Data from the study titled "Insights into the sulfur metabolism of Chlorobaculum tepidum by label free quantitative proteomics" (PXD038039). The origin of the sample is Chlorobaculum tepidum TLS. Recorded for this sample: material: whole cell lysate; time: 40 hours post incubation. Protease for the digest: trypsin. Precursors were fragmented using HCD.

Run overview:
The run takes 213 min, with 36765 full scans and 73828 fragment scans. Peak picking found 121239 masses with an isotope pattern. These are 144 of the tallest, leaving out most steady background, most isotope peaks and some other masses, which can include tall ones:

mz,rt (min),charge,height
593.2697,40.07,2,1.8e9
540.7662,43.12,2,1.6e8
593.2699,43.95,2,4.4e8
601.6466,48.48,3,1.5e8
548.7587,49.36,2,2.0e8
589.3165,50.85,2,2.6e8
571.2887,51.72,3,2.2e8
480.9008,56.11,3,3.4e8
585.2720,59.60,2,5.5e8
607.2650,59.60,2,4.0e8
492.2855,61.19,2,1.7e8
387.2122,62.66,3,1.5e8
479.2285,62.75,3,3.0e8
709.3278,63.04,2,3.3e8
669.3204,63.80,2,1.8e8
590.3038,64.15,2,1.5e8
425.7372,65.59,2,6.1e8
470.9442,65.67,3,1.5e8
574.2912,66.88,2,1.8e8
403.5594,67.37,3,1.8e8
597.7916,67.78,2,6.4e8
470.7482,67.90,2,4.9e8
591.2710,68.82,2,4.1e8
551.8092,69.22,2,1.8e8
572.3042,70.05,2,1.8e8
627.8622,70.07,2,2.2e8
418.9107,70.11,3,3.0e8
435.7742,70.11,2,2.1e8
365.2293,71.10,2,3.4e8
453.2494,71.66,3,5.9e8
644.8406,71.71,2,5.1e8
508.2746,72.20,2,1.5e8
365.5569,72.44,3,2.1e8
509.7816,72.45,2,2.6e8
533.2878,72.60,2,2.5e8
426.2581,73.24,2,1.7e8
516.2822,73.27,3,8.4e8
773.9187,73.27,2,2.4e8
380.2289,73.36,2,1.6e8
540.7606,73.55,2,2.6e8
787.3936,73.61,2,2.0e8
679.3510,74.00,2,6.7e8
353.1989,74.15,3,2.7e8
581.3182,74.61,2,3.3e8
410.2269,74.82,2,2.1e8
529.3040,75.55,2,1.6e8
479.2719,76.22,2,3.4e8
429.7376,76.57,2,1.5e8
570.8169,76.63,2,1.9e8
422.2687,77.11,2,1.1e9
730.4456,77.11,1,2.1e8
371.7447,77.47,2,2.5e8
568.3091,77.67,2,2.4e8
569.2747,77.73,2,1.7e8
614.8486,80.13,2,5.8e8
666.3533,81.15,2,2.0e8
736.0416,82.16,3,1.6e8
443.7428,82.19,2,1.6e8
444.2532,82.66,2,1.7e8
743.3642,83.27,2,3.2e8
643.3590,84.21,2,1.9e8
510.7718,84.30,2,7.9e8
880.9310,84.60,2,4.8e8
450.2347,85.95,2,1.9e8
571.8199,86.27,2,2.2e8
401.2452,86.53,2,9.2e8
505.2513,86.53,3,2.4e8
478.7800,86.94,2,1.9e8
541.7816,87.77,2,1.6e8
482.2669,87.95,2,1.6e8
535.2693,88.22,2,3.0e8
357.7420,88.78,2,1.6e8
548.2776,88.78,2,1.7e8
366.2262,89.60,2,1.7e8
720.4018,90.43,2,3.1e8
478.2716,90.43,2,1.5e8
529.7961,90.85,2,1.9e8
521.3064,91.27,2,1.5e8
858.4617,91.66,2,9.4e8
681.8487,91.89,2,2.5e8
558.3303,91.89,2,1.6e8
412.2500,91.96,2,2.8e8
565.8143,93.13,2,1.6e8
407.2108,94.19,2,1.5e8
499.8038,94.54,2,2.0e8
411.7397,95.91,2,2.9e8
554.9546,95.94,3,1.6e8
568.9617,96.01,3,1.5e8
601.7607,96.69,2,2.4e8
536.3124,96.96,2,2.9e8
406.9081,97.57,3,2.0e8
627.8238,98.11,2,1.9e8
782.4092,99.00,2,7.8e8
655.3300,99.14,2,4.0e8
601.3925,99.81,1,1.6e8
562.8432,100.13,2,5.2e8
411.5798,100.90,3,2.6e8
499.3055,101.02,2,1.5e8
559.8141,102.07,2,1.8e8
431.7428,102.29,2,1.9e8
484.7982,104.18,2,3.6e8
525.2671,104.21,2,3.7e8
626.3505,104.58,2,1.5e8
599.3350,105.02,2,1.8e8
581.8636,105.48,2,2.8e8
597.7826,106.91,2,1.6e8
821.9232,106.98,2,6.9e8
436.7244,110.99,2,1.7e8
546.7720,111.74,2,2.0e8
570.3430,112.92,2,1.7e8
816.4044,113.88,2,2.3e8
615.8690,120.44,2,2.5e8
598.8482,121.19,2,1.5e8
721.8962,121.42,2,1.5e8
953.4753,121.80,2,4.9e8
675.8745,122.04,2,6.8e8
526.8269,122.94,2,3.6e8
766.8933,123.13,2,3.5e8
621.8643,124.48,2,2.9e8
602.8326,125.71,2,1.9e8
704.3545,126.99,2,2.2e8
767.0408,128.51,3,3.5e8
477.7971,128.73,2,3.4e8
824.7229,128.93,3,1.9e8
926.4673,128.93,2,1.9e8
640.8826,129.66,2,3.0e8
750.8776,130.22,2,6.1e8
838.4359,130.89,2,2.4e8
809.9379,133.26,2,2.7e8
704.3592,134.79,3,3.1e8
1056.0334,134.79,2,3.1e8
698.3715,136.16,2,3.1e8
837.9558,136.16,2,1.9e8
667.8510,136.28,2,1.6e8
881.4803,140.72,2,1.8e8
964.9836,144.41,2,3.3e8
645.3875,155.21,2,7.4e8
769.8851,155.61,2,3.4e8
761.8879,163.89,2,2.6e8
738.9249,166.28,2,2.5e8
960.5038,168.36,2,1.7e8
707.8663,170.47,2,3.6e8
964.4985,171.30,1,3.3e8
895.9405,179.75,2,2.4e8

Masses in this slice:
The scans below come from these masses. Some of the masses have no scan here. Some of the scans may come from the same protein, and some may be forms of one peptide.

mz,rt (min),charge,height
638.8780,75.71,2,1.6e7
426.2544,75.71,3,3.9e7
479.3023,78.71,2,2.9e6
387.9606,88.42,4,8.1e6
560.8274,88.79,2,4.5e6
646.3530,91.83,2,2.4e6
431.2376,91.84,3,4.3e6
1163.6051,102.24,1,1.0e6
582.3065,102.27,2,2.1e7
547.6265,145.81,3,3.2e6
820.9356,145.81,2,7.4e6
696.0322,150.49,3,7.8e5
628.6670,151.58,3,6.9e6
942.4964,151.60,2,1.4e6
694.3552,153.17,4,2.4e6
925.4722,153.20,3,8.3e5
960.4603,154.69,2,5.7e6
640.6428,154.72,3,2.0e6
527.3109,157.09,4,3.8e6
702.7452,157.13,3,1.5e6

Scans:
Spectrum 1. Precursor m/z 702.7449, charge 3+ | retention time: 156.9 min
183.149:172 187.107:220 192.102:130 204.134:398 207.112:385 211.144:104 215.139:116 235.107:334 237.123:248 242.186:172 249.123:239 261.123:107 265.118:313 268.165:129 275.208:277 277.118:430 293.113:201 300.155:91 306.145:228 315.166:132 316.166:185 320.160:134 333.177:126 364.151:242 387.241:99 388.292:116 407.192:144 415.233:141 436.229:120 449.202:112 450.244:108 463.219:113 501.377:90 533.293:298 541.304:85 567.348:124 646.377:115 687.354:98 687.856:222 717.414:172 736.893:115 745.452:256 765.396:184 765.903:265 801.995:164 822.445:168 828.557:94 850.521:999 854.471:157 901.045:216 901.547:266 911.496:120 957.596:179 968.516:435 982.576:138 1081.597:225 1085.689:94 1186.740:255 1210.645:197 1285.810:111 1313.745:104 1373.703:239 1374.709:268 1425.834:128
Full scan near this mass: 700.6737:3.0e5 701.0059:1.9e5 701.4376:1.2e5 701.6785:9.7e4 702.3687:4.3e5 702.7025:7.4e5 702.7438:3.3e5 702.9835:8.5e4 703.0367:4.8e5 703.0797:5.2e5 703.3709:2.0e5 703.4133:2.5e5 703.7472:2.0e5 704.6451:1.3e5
Top candidate: AAYTPLGFVTKEDIVLLKK
Confidence in the match: very strong, 99%
Assigned peaks:
183.149 172 ?
187.107 220 ?
192.102 130 ?
204.134 398 ?
207.112 385 ?
211.144 104 ?
215.139 116 ?
235.107 334 ?
237.123 248 ?
242.186 172 ?
249.123 239 ?
261.123 107 ?
265.118 313 ?
268.165 129 internal PLG
275.208 277 y2
277.118 430 ?
293.113 201 ?
300.155 91 ?
306.145 228 b3
315.166 132 ?
316.166 185 ?
320.160 134 ?
333.177 126 ?
364.151 242 ?
387.241 99 ?
388.292 116 y3
407.192 144 b4
415.233 141 internal PLGF
436.229 120 ?
449.202 112 ?
450.244 108 ?
463.219 113 ?
501.377 90 y4
533.293 298 ?
541.304 85 ?
567.348 124 ?
646.377 115 ?
687.354 98 ?
687.856 222 ?
717.414 172 ?
736.893 115 ?
745.452 256 y13^2
765.396 184 ?
765.903 265 ?
801.995 164 y14^2
822.445 168 ?
828.557 94 y7
850.521 999 y15^2
854.471 157 ?
901.045 216 y16^2
901.547 266 y16^2 13C
911.496 120 ?
957.596 179 y8
968.516 435 ?
982.576 138 y17^2
1081.597 225 ?
1085.689 94 y9
1186.740 255 y10
1210.645 197 ?
1285.810 111 y11
1313.745 104 ?
1373.703 239 ?
1374.709 268 ?
1425.834 128 ?
Probably co-isolated: VSFELGVYELGGHAISLEGK, 3+, precursor 702.37. Ions: 187.107 b2; 204.134 y2; 333.177 y3; 463.219 b4; 533.293 y5; 646.377 y6; 717.414 y7; 854.471 y8; 911.496 y9; 968.516 y10; 1081.597 y11; 1210.645 y12; 1373.703 y13

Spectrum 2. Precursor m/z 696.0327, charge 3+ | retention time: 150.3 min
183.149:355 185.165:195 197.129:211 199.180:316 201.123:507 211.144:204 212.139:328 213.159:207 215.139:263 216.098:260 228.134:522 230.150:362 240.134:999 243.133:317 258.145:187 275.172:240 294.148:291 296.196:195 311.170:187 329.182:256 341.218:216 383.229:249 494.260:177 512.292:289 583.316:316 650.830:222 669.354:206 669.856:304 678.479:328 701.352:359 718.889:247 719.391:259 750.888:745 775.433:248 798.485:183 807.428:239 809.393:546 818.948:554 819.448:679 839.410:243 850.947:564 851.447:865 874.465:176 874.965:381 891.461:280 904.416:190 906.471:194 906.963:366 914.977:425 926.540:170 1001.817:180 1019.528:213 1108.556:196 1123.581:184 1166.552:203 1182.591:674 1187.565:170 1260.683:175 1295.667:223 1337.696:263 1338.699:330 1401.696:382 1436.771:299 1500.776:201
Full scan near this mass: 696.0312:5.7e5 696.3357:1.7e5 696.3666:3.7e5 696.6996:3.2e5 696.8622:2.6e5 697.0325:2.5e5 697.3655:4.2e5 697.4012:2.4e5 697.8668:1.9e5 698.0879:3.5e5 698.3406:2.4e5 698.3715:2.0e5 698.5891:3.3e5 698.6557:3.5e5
Top candidate: GTVQSIVTIQRPFSMFM(+15.99)K
Confidence in the match: strong, 85%
Competing matches: GTVQSIVTIQRPFSM(+15.99)FMK (very weak, 5%)
Localization is not certain.
Assigned peaks for the first candidate:
183.149 355 ?
185.165 195 ?
197.129 211 ?
199.180 316 ?
201.123 507 ?
211.144 204 ?
212.139 328 ?
213.159 207 ?
215.139 263 ?
216.098 260 ?
228.134 522 ?
230.150 362 a3
240.134 999 b3-18
243.133 317 ?
258.145 187 b3
275.172 240 ?
294.148 291 y2
296.196 195 ?
311.170 187 internal TVQ-18
329.182 256 internal TVQ
341.218 216 ?
383.229 249 ?
494.260 177 ?
512.292 289 ?
583.316 316 ?
650.830 222 y10^2
669.354 206 y11-64^2
669.856 304 y11-64^2 13C
678.479 328 ?
701.352 359 y11^2
718.889 247 y12-64^2
719.391 259 y12-64^2 13C
750.888 745 y12^2
775.433 248 y13-64^2
798.485 183 ?
807.428 239 y13^2
809.393 546 ?
818.948 554 y14-64^2
819.448 679 y14-64^2 13C
839.410 243 y7-64
850.947 564 y14^2
851.447 865 y14^2 13C
874.465 176 ?
874.965 381 ?
891.461 280 ?
904.416 190 ?
906.471 194 y15-17^2
906.963 366 ?
914.977 425 y15^2
926.540 170 ?
1001.817 180 ?
1019.528 213 ?
1108.556 196 ?
1123.581 184 ?
1166.552 203 ?
1182.591 674 ?
1187.565 170 y9
1260.683 175 ?
1295.667 223 ?
1337.696 263 y11-64
1338.699 330 y11-64 13C
1401.696 382 y11
1436.771 299 y12-64
1500.776 201 y12

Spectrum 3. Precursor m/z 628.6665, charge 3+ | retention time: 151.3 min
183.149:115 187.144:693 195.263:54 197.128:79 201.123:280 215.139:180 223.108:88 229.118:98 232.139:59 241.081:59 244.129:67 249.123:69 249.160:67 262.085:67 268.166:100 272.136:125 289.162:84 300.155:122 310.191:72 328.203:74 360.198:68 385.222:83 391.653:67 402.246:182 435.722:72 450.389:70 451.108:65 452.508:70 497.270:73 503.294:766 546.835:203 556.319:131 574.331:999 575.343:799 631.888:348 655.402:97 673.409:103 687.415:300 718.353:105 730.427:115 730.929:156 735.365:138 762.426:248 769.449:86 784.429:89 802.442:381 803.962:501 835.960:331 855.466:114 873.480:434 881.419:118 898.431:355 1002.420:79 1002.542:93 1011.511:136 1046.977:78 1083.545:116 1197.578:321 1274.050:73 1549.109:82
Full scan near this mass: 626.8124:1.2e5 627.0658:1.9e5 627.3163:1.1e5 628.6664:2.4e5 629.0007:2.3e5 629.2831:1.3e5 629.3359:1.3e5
Top candidate: DKLYQSYLADLATLNR
Confidence in the match: very strong, 99%
Assigned peaks:
183.149 115 ?
187.144 693 internal TL-28
195.263 54 ?
197.128 79 internal TL-18
201.123 280 internal DL-28
215.139 180 internal TL
223.108 88 ?
229.118 98 internal DL
232.139 59 ?
241.081 59 ?
244.129 67 b2
249.123 69 ?
249.160 67 ?
262.085 67 ?
268.166 100 ?
272.136 125 y2-17
289.162 84 y2
300.155 122 internal LAD
310.191 72 ?
328.203 74 ?
360.198 68 ?
385.222 83 y3-17
391.653 67 ?
402.246 182 y3
435.722 72 ?
450.389 70 ?
451.108 65 ?
452.508 70 ?
497.270 73 ?
503.294 766 y4
546.835 203 ?
556.319 131 y5-18
574.331 999 y5
575.343 799 ?
631.888 348 ?
655.402 97 ?
673.409 103 ?
687.415 300 y6
718.353 105 ?
730.427 115 ?
730.929 156 ?
735.365 138 b6
762.426 248 ?
769.449 86 ?
784.429 89 y7-18
802.442 381 y7
803.962 501 ?
835.960 331 ?
855.466 114 y8-18
873.480 434 y8
881.419 118 ?
898.431 355 b7
1002.420 79 ?
1002.542 93 ?
1011.511 136 b8
1046.977 78 ?
1083.545 116 ?
1197.578 321 b10
1274.050 73 ?
1549.109 82 ?

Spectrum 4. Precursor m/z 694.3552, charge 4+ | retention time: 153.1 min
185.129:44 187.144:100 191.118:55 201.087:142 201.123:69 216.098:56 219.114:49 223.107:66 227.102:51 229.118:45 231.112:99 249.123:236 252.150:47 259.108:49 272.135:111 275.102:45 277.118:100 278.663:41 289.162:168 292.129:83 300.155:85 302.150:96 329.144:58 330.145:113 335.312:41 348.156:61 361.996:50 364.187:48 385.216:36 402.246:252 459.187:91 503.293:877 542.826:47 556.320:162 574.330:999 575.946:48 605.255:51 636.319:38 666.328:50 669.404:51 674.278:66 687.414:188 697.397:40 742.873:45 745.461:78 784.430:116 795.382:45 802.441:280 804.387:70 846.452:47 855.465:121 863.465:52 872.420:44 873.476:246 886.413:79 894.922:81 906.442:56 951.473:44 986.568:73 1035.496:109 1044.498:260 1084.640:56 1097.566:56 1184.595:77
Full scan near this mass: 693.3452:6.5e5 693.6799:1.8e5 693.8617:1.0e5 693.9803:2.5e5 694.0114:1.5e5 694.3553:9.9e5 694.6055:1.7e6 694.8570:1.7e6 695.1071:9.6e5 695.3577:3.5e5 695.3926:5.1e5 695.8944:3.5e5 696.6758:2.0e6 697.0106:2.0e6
Relative to scan 3, this peptide measures about 890.41 Da heavier. Shared peaks include scan 3's y2, y3, y4, y5, y6, y7 and y8.
Top candidate: EFAEQSAKDKLYQSYLADLATLNR
Confidence in the match: strong, 90%
Assigned peaks:
185.129 44 internal LA
187.144 100 ?
191.118 55 internal FA-28
201.087 142 internal AE
201.123 69 internal DL-28
216.098 56 internal QS
219.114 49 internal FA
223.107 66 ?
227.102 51 ?
229.118 45 internal DL
231.112 99 ?
249.123 236 a2
252.150 47 y4^2
259.108 49 b2-18
272.135 111 y2-17
275.102 45 ?
277.118 100 b2
278.663 41 y5-18^2
289.162 168 y2
292.129 83 internal YQ
300.155 85 internal LAD
302.150 96 ?
329.144 58 internal AEQ
330.145 113 b3-18
335.312 41 ?
348.156 61 b3
361.996 50 ?
364.187 48 internal SYL
385.216 36 y3-17
402.246 252 y3
459.187 91 b4-18
503.293 877 y4
542.826 47 ?
556.320 162 y5-18
574.330 999 y5
575.946 48 ?
605.255 51 b5
636.319 38 ?
666.328 50 ?
669.404 51 y6-18
674.278 66 b6-18
687.414 188 y6
697.397 40 ?
742.873 45 ?
745.461 78 ?
784.430 116 y7-18
795.382 45 ?
802.441 280 y7
804.387 70 b14-18^2
846.452 47 ?
855.465 121 y8-18
863.465 52 ?
872.420 44 ?
873.476 246 y8
886.413 79 b15-17^2
894.922 81 b15^2
906.442 56 ?
951.473 44 b16^2
986.568 73 y9
1035.496 109 b18-18^2
1044.498 260 b18^2
1084.640 56 ?
1097.566 56 ?
1184.595 77 ?

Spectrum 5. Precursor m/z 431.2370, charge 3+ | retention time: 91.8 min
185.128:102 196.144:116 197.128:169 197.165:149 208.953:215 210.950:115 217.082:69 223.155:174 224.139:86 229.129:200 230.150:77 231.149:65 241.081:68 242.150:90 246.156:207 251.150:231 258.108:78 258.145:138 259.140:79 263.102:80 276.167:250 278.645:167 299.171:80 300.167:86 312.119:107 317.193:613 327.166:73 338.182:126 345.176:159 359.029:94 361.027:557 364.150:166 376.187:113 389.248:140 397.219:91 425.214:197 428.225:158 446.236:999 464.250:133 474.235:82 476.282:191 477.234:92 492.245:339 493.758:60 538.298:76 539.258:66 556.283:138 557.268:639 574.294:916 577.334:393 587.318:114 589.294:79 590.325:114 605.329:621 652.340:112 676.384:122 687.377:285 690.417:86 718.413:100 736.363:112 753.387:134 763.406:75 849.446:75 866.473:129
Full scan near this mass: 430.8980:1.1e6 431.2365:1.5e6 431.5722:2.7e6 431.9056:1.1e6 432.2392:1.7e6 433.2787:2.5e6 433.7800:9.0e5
Top candidate: KTDFILQEAAR
Confidence in the match: very strong, 99%
Assigned peaks:
185.128 102 ?
196.144 116 ?
197.128 169 ?
197.165 149 ?
208.953 215 ?
210.950 115 ?
217.082 69 internal TD
223.155 174 ?
224.139 86 ?
229.129 200 y2-17
230.150 77 b2
231.149 65 ?
241.081 68 ?
242.150 90 internal LQ
246.156 207 y2
251.150 231 ?
258.108 78 internal QE
258.145 138 ?
259.140 79 ?
263.102 80 internal DF
276.167 250 ?
278.645 167 y5-18^2
299.171 80 ?
300.167 86 y3-17
312.119 107 ?
317.193 613 y3
327.166 73 b3-18
338.182 126 ?
345.176 159 b3
359.029 94 ?
361.027 557 ?
364.150 166 internal TDF
376.187 113 internal DFI
389.248 140 ?
397.219 91 ?
425.214 197 ?
428.225 158 y4-18
446.236 999 y4
464.250 133 a4
474.235 82 b4-18
476.282 191 ?
477.234 92 internal TDFI
492.245 339 b4
493.758 60 ?
538.298 76 ?
539.258 66 ?
556.283 138 y5-18
557.268 639 y5-17
574.294 916 y5
577.334 393 a5
587.318 114 b5-18
589.294 79 ?
590.325 114 ?
605.329 621 b5
652.340 112 ?
676.384 122 ?
687.377 285 y6
690.417 86 a6
718.413 100 b6
736.363 112 ?
753.387 134 ?
763.406 75 ?
849.446 75 ?
866.473 129 ?
Probably co-isolated: SSLHIYNSLTR, 3+, precursor 430.90. Ions: 276.167 y2; 389.248 y3; 425.214 b4; 476.282 y4; 538.298 b5; 590.325 y5; 753.387 y6; 866.473 y7

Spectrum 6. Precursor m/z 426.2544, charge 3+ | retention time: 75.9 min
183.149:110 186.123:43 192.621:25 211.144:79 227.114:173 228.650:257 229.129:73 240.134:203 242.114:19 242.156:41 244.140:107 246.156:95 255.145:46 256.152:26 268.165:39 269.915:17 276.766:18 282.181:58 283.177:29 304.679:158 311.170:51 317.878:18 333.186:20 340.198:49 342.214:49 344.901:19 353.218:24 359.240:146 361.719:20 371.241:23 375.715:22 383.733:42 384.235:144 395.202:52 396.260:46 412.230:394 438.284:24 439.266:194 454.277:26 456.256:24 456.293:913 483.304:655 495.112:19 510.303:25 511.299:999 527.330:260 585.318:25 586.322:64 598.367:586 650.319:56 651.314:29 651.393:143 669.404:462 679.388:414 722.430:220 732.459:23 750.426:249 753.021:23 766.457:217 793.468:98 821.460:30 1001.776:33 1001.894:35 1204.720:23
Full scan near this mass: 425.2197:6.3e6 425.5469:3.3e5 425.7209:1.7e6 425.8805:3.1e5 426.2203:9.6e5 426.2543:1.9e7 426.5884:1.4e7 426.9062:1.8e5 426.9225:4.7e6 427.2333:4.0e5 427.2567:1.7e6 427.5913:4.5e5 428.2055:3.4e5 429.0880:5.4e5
Top candidate: SRPAVPAAAPLAR
Confidence in the match: very strong, 99%
Assigned peaks:
183.149 110 internal PL-28
186.123 43 ?
192.621 25 ?
211.144 79 internal PL
227.114 173 b2-17
228.650 257 y4^2
229.129 73 y2-17
240.134 203 internal PAA
242.114 19 ?
242.156 41 ?
244.140 107 b2
246.156 95 y2
255.145 46 ?
256.152 26 b5^2
268.165 39 internal PAV
269.915 17 ?
276.766 18 ?
282.181 58 internal APL
283.177 29 ?
304.679 158 b6^2
311.170 51 internal PAAA
317.878 18 ?
333.186 20 ?
340.198 49 b7^2
342.214 49 y3-17
344.901 19 ?
353.218 24 internal AAPL
359.240 146 y3
361.719 20 ?
371.241 23 ?
375.715 22 b8^2
383.733 42 y8^2
384.235 144 a4
395.202 52 b4-17
396.260 46 ?
412.230 394 b4
438.284 24 y4-18
439.266 194 y4-17
454.277 26 ?
456.256 24 ?
456.293 913 y4
483.304 655 a5
495.112 19 ?
510.303 25 y5-17
511.299 999 b5
527.330 260 y5
585.318 25 ?
586.322 64 ?
598.367 586 y6
650.319 56 ?
651.314 29 ?
651.393 143 a7
669.404 462 y7
679.388 414 b7
722.430 220 a8
732.459 23 ?
750.426 249 b8
753.021 23 ?
766.457 217 y8
793.468 98 a9
821.460 30 b9
1001.776 33 ?
1001.894 35 ?
1204.720 23 ?

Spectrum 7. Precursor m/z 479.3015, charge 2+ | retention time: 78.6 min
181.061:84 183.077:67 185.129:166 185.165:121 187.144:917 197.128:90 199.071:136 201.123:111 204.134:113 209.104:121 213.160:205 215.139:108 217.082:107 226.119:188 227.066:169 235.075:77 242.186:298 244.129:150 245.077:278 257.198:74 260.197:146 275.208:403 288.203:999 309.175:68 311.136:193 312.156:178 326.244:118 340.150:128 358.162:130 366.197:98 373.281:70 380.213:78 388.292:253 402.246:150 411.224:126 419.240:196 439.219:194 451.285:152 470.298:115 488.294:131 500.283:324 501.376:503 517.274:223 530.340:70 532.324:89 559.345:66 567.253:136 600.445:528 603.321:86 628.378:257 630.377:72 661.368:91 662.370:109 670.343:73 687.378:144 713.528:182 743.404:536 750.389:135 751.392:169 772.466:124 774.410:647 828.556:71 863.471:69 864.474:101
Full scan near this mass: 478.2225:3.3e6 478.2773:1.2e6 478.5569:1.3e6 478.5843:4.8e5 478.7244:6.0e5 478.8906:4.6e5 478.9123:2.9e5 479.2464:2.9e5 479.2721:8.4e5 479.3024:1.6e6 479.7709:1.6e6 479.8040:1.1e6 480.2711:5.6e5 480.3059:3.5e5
Relative to scan 1, the neutral mass is about 1148.62 Da lighter. The peaks in common include that scan's y2, y3, y4 and y7.
Top candidate: EDIVLLKK
Confidence in the match: very strong, 99%
Assigned peaks:
181.061 84 ?
183.077 67 ?
185.129 166 ?
185.165 121 ?
187.144 917 ?
197.128 90 ?
199.071 136 ?
201.123 111 ?
204.134 113 ?
209.104 121 ?
213.160 205 ?
215.139 108 ?
217.082 107 a2
226.119 188 ?
227.066 169 b2-18
235.075 77 ?
242.186 298 ?
244.129 150 ?
245.077 278 b2
257.198 74 y2-18
260.197 146 ?
275.208 403 y2
288.203 999 ?
309.175 68 ?
311.136 193 ?
312.156 178 ?
326.244 118 internal IVL
340.150 128 b3-18
358.162 130 b3
366.197 98 ?
373.281 70 ?
380.213 78 ?
388.292 253 y3
402.246 150 ?
411.224 126 ?
419.240 196 ?
439.219 194 b4-18
451.285 152 ?
470.298 115 p-18^2
488.294 131 ?
500.283 324 ?
501.376 503 y4
517.274 223 ?
530.340 70 ?
532.324 89 ?
559.345 66 ?
567.253 136 ?
600.445 528 y5
603.321 86 ?
628.378 257 ?
630.377 72 ?
661.368 91 ?
662.370 109 ?
670.343 73 ?
687.378 144 ?
713.528 182 y6
743.404 536 ?
750.389 135 ?
751.392 169 ?
772.466 124 ?
774.410 647 ?
828.556 71 y7
863.471 69 ?
864.474 101 ?
Probably co-isolated: ALSGIDINR, 2+, precursor 479.77. Ions: 185.129 b2; 402.246 y3; 517.274 y4; 687.378 y6; 774.410 y7

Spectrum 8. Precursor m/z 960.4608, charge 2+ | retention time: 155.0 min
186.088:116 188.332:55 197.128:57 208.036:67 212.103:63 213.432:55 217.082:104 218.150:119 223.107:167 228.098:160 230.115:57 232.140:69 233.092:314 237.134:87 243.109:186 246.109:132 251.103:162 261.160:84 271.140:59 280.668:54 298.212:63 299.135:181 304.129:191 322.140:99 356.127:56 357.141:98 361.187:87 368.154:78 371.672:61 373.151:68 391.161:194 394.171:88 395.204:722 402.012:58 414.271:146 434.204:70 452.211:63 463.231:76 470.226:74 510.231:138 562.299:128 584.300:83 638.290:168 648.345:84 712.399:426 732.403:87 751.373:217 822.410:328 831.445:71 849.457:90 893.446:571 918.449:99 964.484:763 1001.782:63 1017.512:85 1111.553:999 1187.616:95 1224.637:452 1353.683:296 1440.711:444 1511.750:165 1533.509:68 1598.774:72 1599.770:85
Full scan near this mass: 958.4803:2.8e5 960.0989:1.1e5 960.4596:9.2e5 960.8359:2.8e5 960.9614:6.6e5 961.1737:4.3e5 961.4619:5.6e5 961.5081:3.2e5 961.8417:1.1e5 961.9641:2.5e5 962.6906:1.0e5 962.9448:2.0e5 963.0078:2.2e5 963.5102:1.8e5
Top candidate: YSASASEIFAAAIQDYGR
Confidence in the match: very strong, 99%
Assigned peaks:
186.088 116 ?
188.332 55 ?
197.128 57 ?
208.036 67 ?
212.103 63 internal ASA-18
213.432 55 ?
217.082 104 internal SE
218.150 119 ?
223.107 167 a2
228.098 160 internal SAS-18
230.115 57 internal ASA
232.140 69 y2
233.092 314 b2-18
237.134 87 ?
243.109 186 ?
246.109 132 internal SAS
251.103 162 b2
261.160 84 internal IF
271.140 59 ?
280.668 54 ?
298.212 63 ?
299.135 181 ?
304.129 191 b3-18
322.140 99 b3
356.127 56 ?
357.141 98 ?
361.187 87 internal FAAA
368.154 78 ?
371.672 61 ?
373.151 68 ?
391.161 194 b4-18
394.171 88 ?
395.204 722 y3
402.012 58 ?
414.271 146 ?
434.204 70 ?
452.211 63 ?
463.231 76 ?
470.226 74 ?
510.231 138 y4
562.299 128 ?
584.300 83 ?
638.290 168 y5
648.345 84 ?
712.399 426 ?
732.403 87 ?
751.373 217 y6
822.410 328 y7
831.445 71 ?
849.457 90 ?
893.446 571 y8
918.449 99 ?
964.484 763 y9
1001.782 63 ?
1017.512 85 ?
1111.553 999 y10
1187.616 95 ?
1224.637 452 y11
1353.683 296 y12
1440.711 444 y13
1511.750 165 y14
1533.509 68 ?
1598.774 72 y15
1599.770 85 y15 13C

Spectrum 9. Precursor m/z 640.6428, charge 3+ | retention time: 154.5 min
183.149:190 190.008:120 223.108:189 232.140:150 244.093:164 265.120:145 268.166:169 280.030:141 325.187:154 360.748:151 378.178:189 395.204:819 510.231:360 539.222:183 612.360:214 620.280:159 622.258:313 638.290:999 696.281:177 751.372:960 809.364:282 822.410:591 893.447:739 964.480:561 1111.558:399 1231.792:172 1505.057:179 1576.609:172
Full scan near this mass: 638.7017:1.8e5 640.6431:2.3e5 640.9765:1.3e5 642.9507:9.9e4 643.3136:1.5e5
Same neutral mass as scan 8, at another charge. The peaks in common include that scan's y3, y4, y5, y6, y7, y8, y9 and y10.
Top candidate: YSASASEIFAAAIQDYGR
Confidence in the match: very strong, 99%
Assigned peaks:
183.149 190 ?
190.008 120 ?
223.108 189 a2
232.140 150 y2
244.093 164 internal QD
265.120 145 ?
268.166 169 ?
280.030 141 ?
325.187 154 ?
360.748 151 ?
378.178 189 y3-17
395.204 819 y3
510.231 360 y4
539.222 183 ?
612.360 214 ?
620.280 159 y5-18
622.258 313 ?
638.290 999 y5
696.281 177 b7
751.372 960 y6
809.364 282 b8
822.410 591 y7
893.447 739 y8
964.480 561 y9
1111.558 399 y10
1231.792 172 ?
1505.057 179 ?
1576.609 172 ?

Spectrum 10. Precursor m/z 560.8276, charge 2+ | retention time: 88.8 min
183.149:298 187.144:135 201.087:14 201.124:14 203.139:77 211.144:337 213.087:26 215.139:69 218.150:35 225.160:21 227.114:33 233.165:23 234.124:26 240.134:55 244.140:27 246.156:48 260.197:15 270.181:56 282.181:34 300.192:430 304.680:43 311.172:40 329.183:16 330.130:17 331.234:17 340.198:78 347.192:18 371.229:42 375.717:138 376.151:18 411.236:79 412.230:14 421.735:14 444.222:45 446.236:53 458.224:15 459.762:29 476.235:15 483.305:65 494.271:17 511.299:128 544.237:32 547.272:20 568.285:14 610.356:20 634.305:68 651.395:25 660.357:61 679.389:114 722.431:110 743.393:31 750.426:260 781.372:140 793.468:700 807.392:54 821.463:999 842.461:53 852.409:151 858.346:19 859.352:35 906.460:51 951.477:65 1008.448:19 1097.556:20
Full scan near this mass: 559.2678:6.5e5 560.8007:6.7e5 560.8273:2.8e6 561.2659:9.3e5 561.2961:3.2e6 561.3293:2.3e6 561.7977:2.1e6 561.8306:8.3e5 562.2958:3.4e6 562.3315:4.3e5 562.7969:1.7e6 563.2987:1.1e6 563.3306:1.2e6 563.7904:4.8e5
Relative to scan 6, the neutral mass is about 156.10 Da lighter. The peaks in common include scan 6's b4, b5, b6^2, b7, b7^2, b8, b8^2 and b9. Moved by the same mass: that scan's y3 to 203.139 (y2 here), y4 to 300.192 (y3 here), y5 to 371.229 (y4 here), y8 to 610.356 (y7 here).
Top candidate: SRPAVPAAAPLA
Confidence in the match: very strong, 99%
Assigned peaks:
183.149 298 internal PL-28
187.144 135 ?
201.087 14 ?
201.124 14 ?
203.139 77 y2
211.144 337 internal PL
213.087 26 ?
215.139 69 ?
218.150 35 ?
225.160 21 ?
227.114 33 b2-17
233.165 23 ?
234.124 26 ?
240.134 55 internal PAA
244.140 27 b2
246.156 48 ?
260.197 15 ?
270.181 56 ?
282.181 34 y3-18
300.192 430 y3
304.680 43 b6^2
311.172 40 internal PAAA
329.183 16 ?
330.130 17 ?
331.234 17 ?
340.198 78 b7^2
347.192 18 ?
371.229 42 y4
375.717 138 b8^2
376.151 18 ?
411.236 79 b9^2
412.230 14 b4
421.735 14 ?
444.222 45 ?
446.236 53 ?
458.224 15 ?
459.762 29 b10^2
476.235 15 ?
483.305 65 a5
494.271 17 b5-17
511.299 128 b5
544.237 32 ?
547.272 20 ?
568.285 14 ?
610.356 20 y7
634.305 68 ?
651.395 25 a7
660.357 61 ?
679.389 114 b7
722.431 110 a8
743.393 31 ?
750.426 260 b8
781.372 140 ?
793.468 700 a9
807.392 54 ?
821.463 999 b9
842.461 53 ?
852.409 151 ?
858.346 19 ?
859.352 35 ?
906.460 51 ?
951.477 65 ?
1008.448 19 ?
1097.556 20 ?

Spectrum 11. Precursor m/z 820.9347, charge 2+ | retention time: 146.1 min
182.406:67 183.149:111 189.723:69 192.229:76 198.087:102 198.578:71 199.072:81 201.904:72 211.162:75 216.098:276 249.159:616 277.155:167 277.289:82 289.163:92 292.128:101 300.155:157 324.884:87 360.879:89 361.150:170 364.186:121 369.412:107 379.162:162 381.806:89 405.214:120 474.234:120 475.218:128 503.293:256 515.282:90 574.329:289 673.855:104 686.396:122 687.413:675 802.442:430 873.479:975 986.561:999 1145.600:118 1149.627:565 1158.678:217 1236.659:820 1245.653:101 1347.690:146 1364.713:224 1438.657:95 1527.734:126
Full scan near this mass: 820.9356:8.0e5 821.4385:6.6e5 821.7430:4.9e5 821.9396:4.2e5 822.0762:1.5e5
Compared with scan 3, the neutral mass is about 243.12 Da lighter. The peaks in common include that scan's y2, y4, y5, y6, y7 and y8.
Top candidate: LYQSYLADLATLNR
Confidence in the match: very strong, 99%
Assigned peaks:
182.406 67 ?
183.149 111 ?
189.723 69 ?
192.229 76 ?
198.087 102 internal QS-18
198.578 71 ?
199.072 81 ?
201.904 72 ?
211.162 75 ?
216.098 276 internal QS
249.159 616 a2
277.155 167 b2
277.289 82 ?
289.163 92 y2
292.128 101 internal YQ
300.155 157 internal LAD
324.884 87 ?
360.879 89 ?
361.150 170 internal YQS-18
364.186 121 internal SYL
369.412 107 ?
379.162 162 internal YQS
381.806 89 ?
405.214 120 b3
474.234 120 b4-18
475.218 128 b4-17
503.293 256 y4
515.282 90 ?
574.329 289 y5
673.855 104 y12-18^2
686.396 122 ?
687.413 675 y6
802.442 430 y7
873.479 975 y8
986.561 999 y9
1145.600 118 ?
1149.627 565 y10
1158.678 217 ?
1236.659 820 y11
1245.653 101 ?
1347.690 146 y12-17
1364.713 224 y12
1438.657 95 ?
1527.734 126 ?

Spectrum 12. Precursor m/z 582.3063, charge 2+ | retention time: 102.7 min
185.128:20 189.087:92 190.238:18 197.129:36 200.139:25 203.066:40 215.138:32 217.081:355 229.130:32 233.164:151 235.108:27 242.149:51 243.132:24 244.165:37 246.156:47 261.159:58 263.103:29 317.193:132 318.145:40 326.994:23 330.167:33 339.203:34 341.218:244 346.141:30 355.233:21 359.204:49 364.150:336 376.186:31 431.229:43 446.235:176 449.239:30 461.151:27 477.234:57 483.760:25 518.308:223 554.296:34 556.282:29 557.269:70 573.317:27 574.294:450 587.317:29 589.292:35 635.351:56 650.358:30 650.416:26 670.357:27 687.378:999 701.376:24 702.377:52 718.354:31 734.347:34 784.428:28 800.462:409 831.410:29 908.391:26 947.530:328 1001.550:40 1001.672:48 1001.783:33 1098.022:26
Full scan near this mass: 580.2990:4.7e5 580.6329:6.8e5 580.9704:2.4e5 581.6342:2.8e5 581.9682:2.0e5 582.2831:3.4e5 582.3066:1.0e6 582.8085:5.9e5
Relative to scan 5, this peptide measures about 128.09 Da lighter. Shared peaks include scan 5's y2, y3, y4, y5 and y6. Moved by the same mass: scan 5's b3 to 217.081 (b2 here), b4 to 364.150 (b3 here), b5 to 477.234 (b4 here).
Top candidate: TDFILQEAAR
Confidence in the match: very strong, 99%
Assigned peaks:
185.128 20 ?
189.087 92 a2
190.238 18 ?
197.129 36 ?
200.139 25 ?
203.066 40 ?
215.138 32 ?
217.081 355 b2
229.130 32 y2-17
233.164 151 internal FI-28
235.108 27 internal DF-28
242.149 51 internal LQ
243.132 24 ?
244.165 37 ?
246.156 47 y2
261.159 58 internal FI
263.103 29 internal DF
317.193 132 y3
318.145 40 ?
326.994 23 ?
330.167 33 ?
339.203 34 ?
341.218 244 ?
346.141 30 b3-18
355.233 21 internal ILQ
359.204 49 ?
364.150 336 b3
376.186 31 internal DFI
431.229 43 ?
446.235 176 y4
449.239 30 a4
461.151 27 ?
477.234 57 b4
483.760 25 ?
518.308 223 ?
554.296 34 ?
556.282 29 y5-18
557.269 70 y5-17
573.317 27 ?
574.294 450 y5
587.317 29 ?
589.292 35 ?
635.351 56 ?
650.358 30 ?
650.416 26 ?
670.357 27 y6-17
687.378 999 y6
701.376 24 ?
702.377 52 ?
718.354 31 ?
734.347 34 ?
784.428 28 ?
800.462 409 y7
831.410 29 ?
908.391 26 ?
947.530 328 y8
1001.550 40 ?
1001.672 48 ?
1001.783 33 ?
1098.022 26 ?

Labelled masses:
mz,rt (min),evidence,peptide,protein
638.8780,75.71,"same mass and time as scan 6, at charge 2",SRPAVPAAAPLAR,prc
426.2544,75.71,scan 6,SRPAVPAAAPLAR,prc
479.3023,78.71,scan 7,EDIVLLKK,prc
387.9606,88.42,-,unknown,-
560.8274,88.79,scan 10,SRPAVPAAAPLA,prc
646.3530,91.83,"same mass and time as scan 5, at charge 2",KTDFILQEAAR,prc
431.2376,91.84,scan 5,KTDFILQEAAR,prc
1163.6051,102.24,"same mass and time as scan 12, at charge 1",TDFILQEAAR,prc
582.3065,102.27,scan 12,TDFILQEAAR,prc
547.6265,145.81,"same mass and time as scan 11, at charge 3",LYQSYLADLATLNR,prc
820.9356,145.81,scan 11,LYQSYLADLATLNR,prc
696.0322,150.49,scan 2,GTVQSIVTIQRPFSMFM(+15.99)K (site uncertain),prc
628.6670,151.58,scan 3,DKLYQSYLADLATLNR,prc
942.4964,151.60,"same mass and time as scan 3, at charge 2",DKLYQSYLADLATLNR,prc
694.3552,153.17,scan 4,EFAEQSAKDKLYQSYLADLATLNR,prc
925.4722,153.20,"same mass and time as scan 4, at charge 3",EFAEQSAKDKLYQSYLADLATLNR,prc
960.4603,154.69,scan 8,YSASASEIFAAAIQDYGR,prc
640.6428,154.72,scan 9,YSASASEIFAAAIQDYGR,prc
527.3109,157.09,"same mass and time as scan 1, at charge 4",AAYTPLGFVTKEDIVLLKK,prc
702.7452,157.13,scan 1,AAYTPLGFVTKEDIVLLKK,prc

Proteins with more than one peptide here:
- Scans 1, 2, 3, 4, 5, 6, 7, 8, 9, 10, 11 and 12: 11 peptides of Carboxyl-terminal protease (prc, Q8KDJ6). These scans cover residues 446-463, 475-492, 551-593, 633-643 and 653-665 of its 675 residues.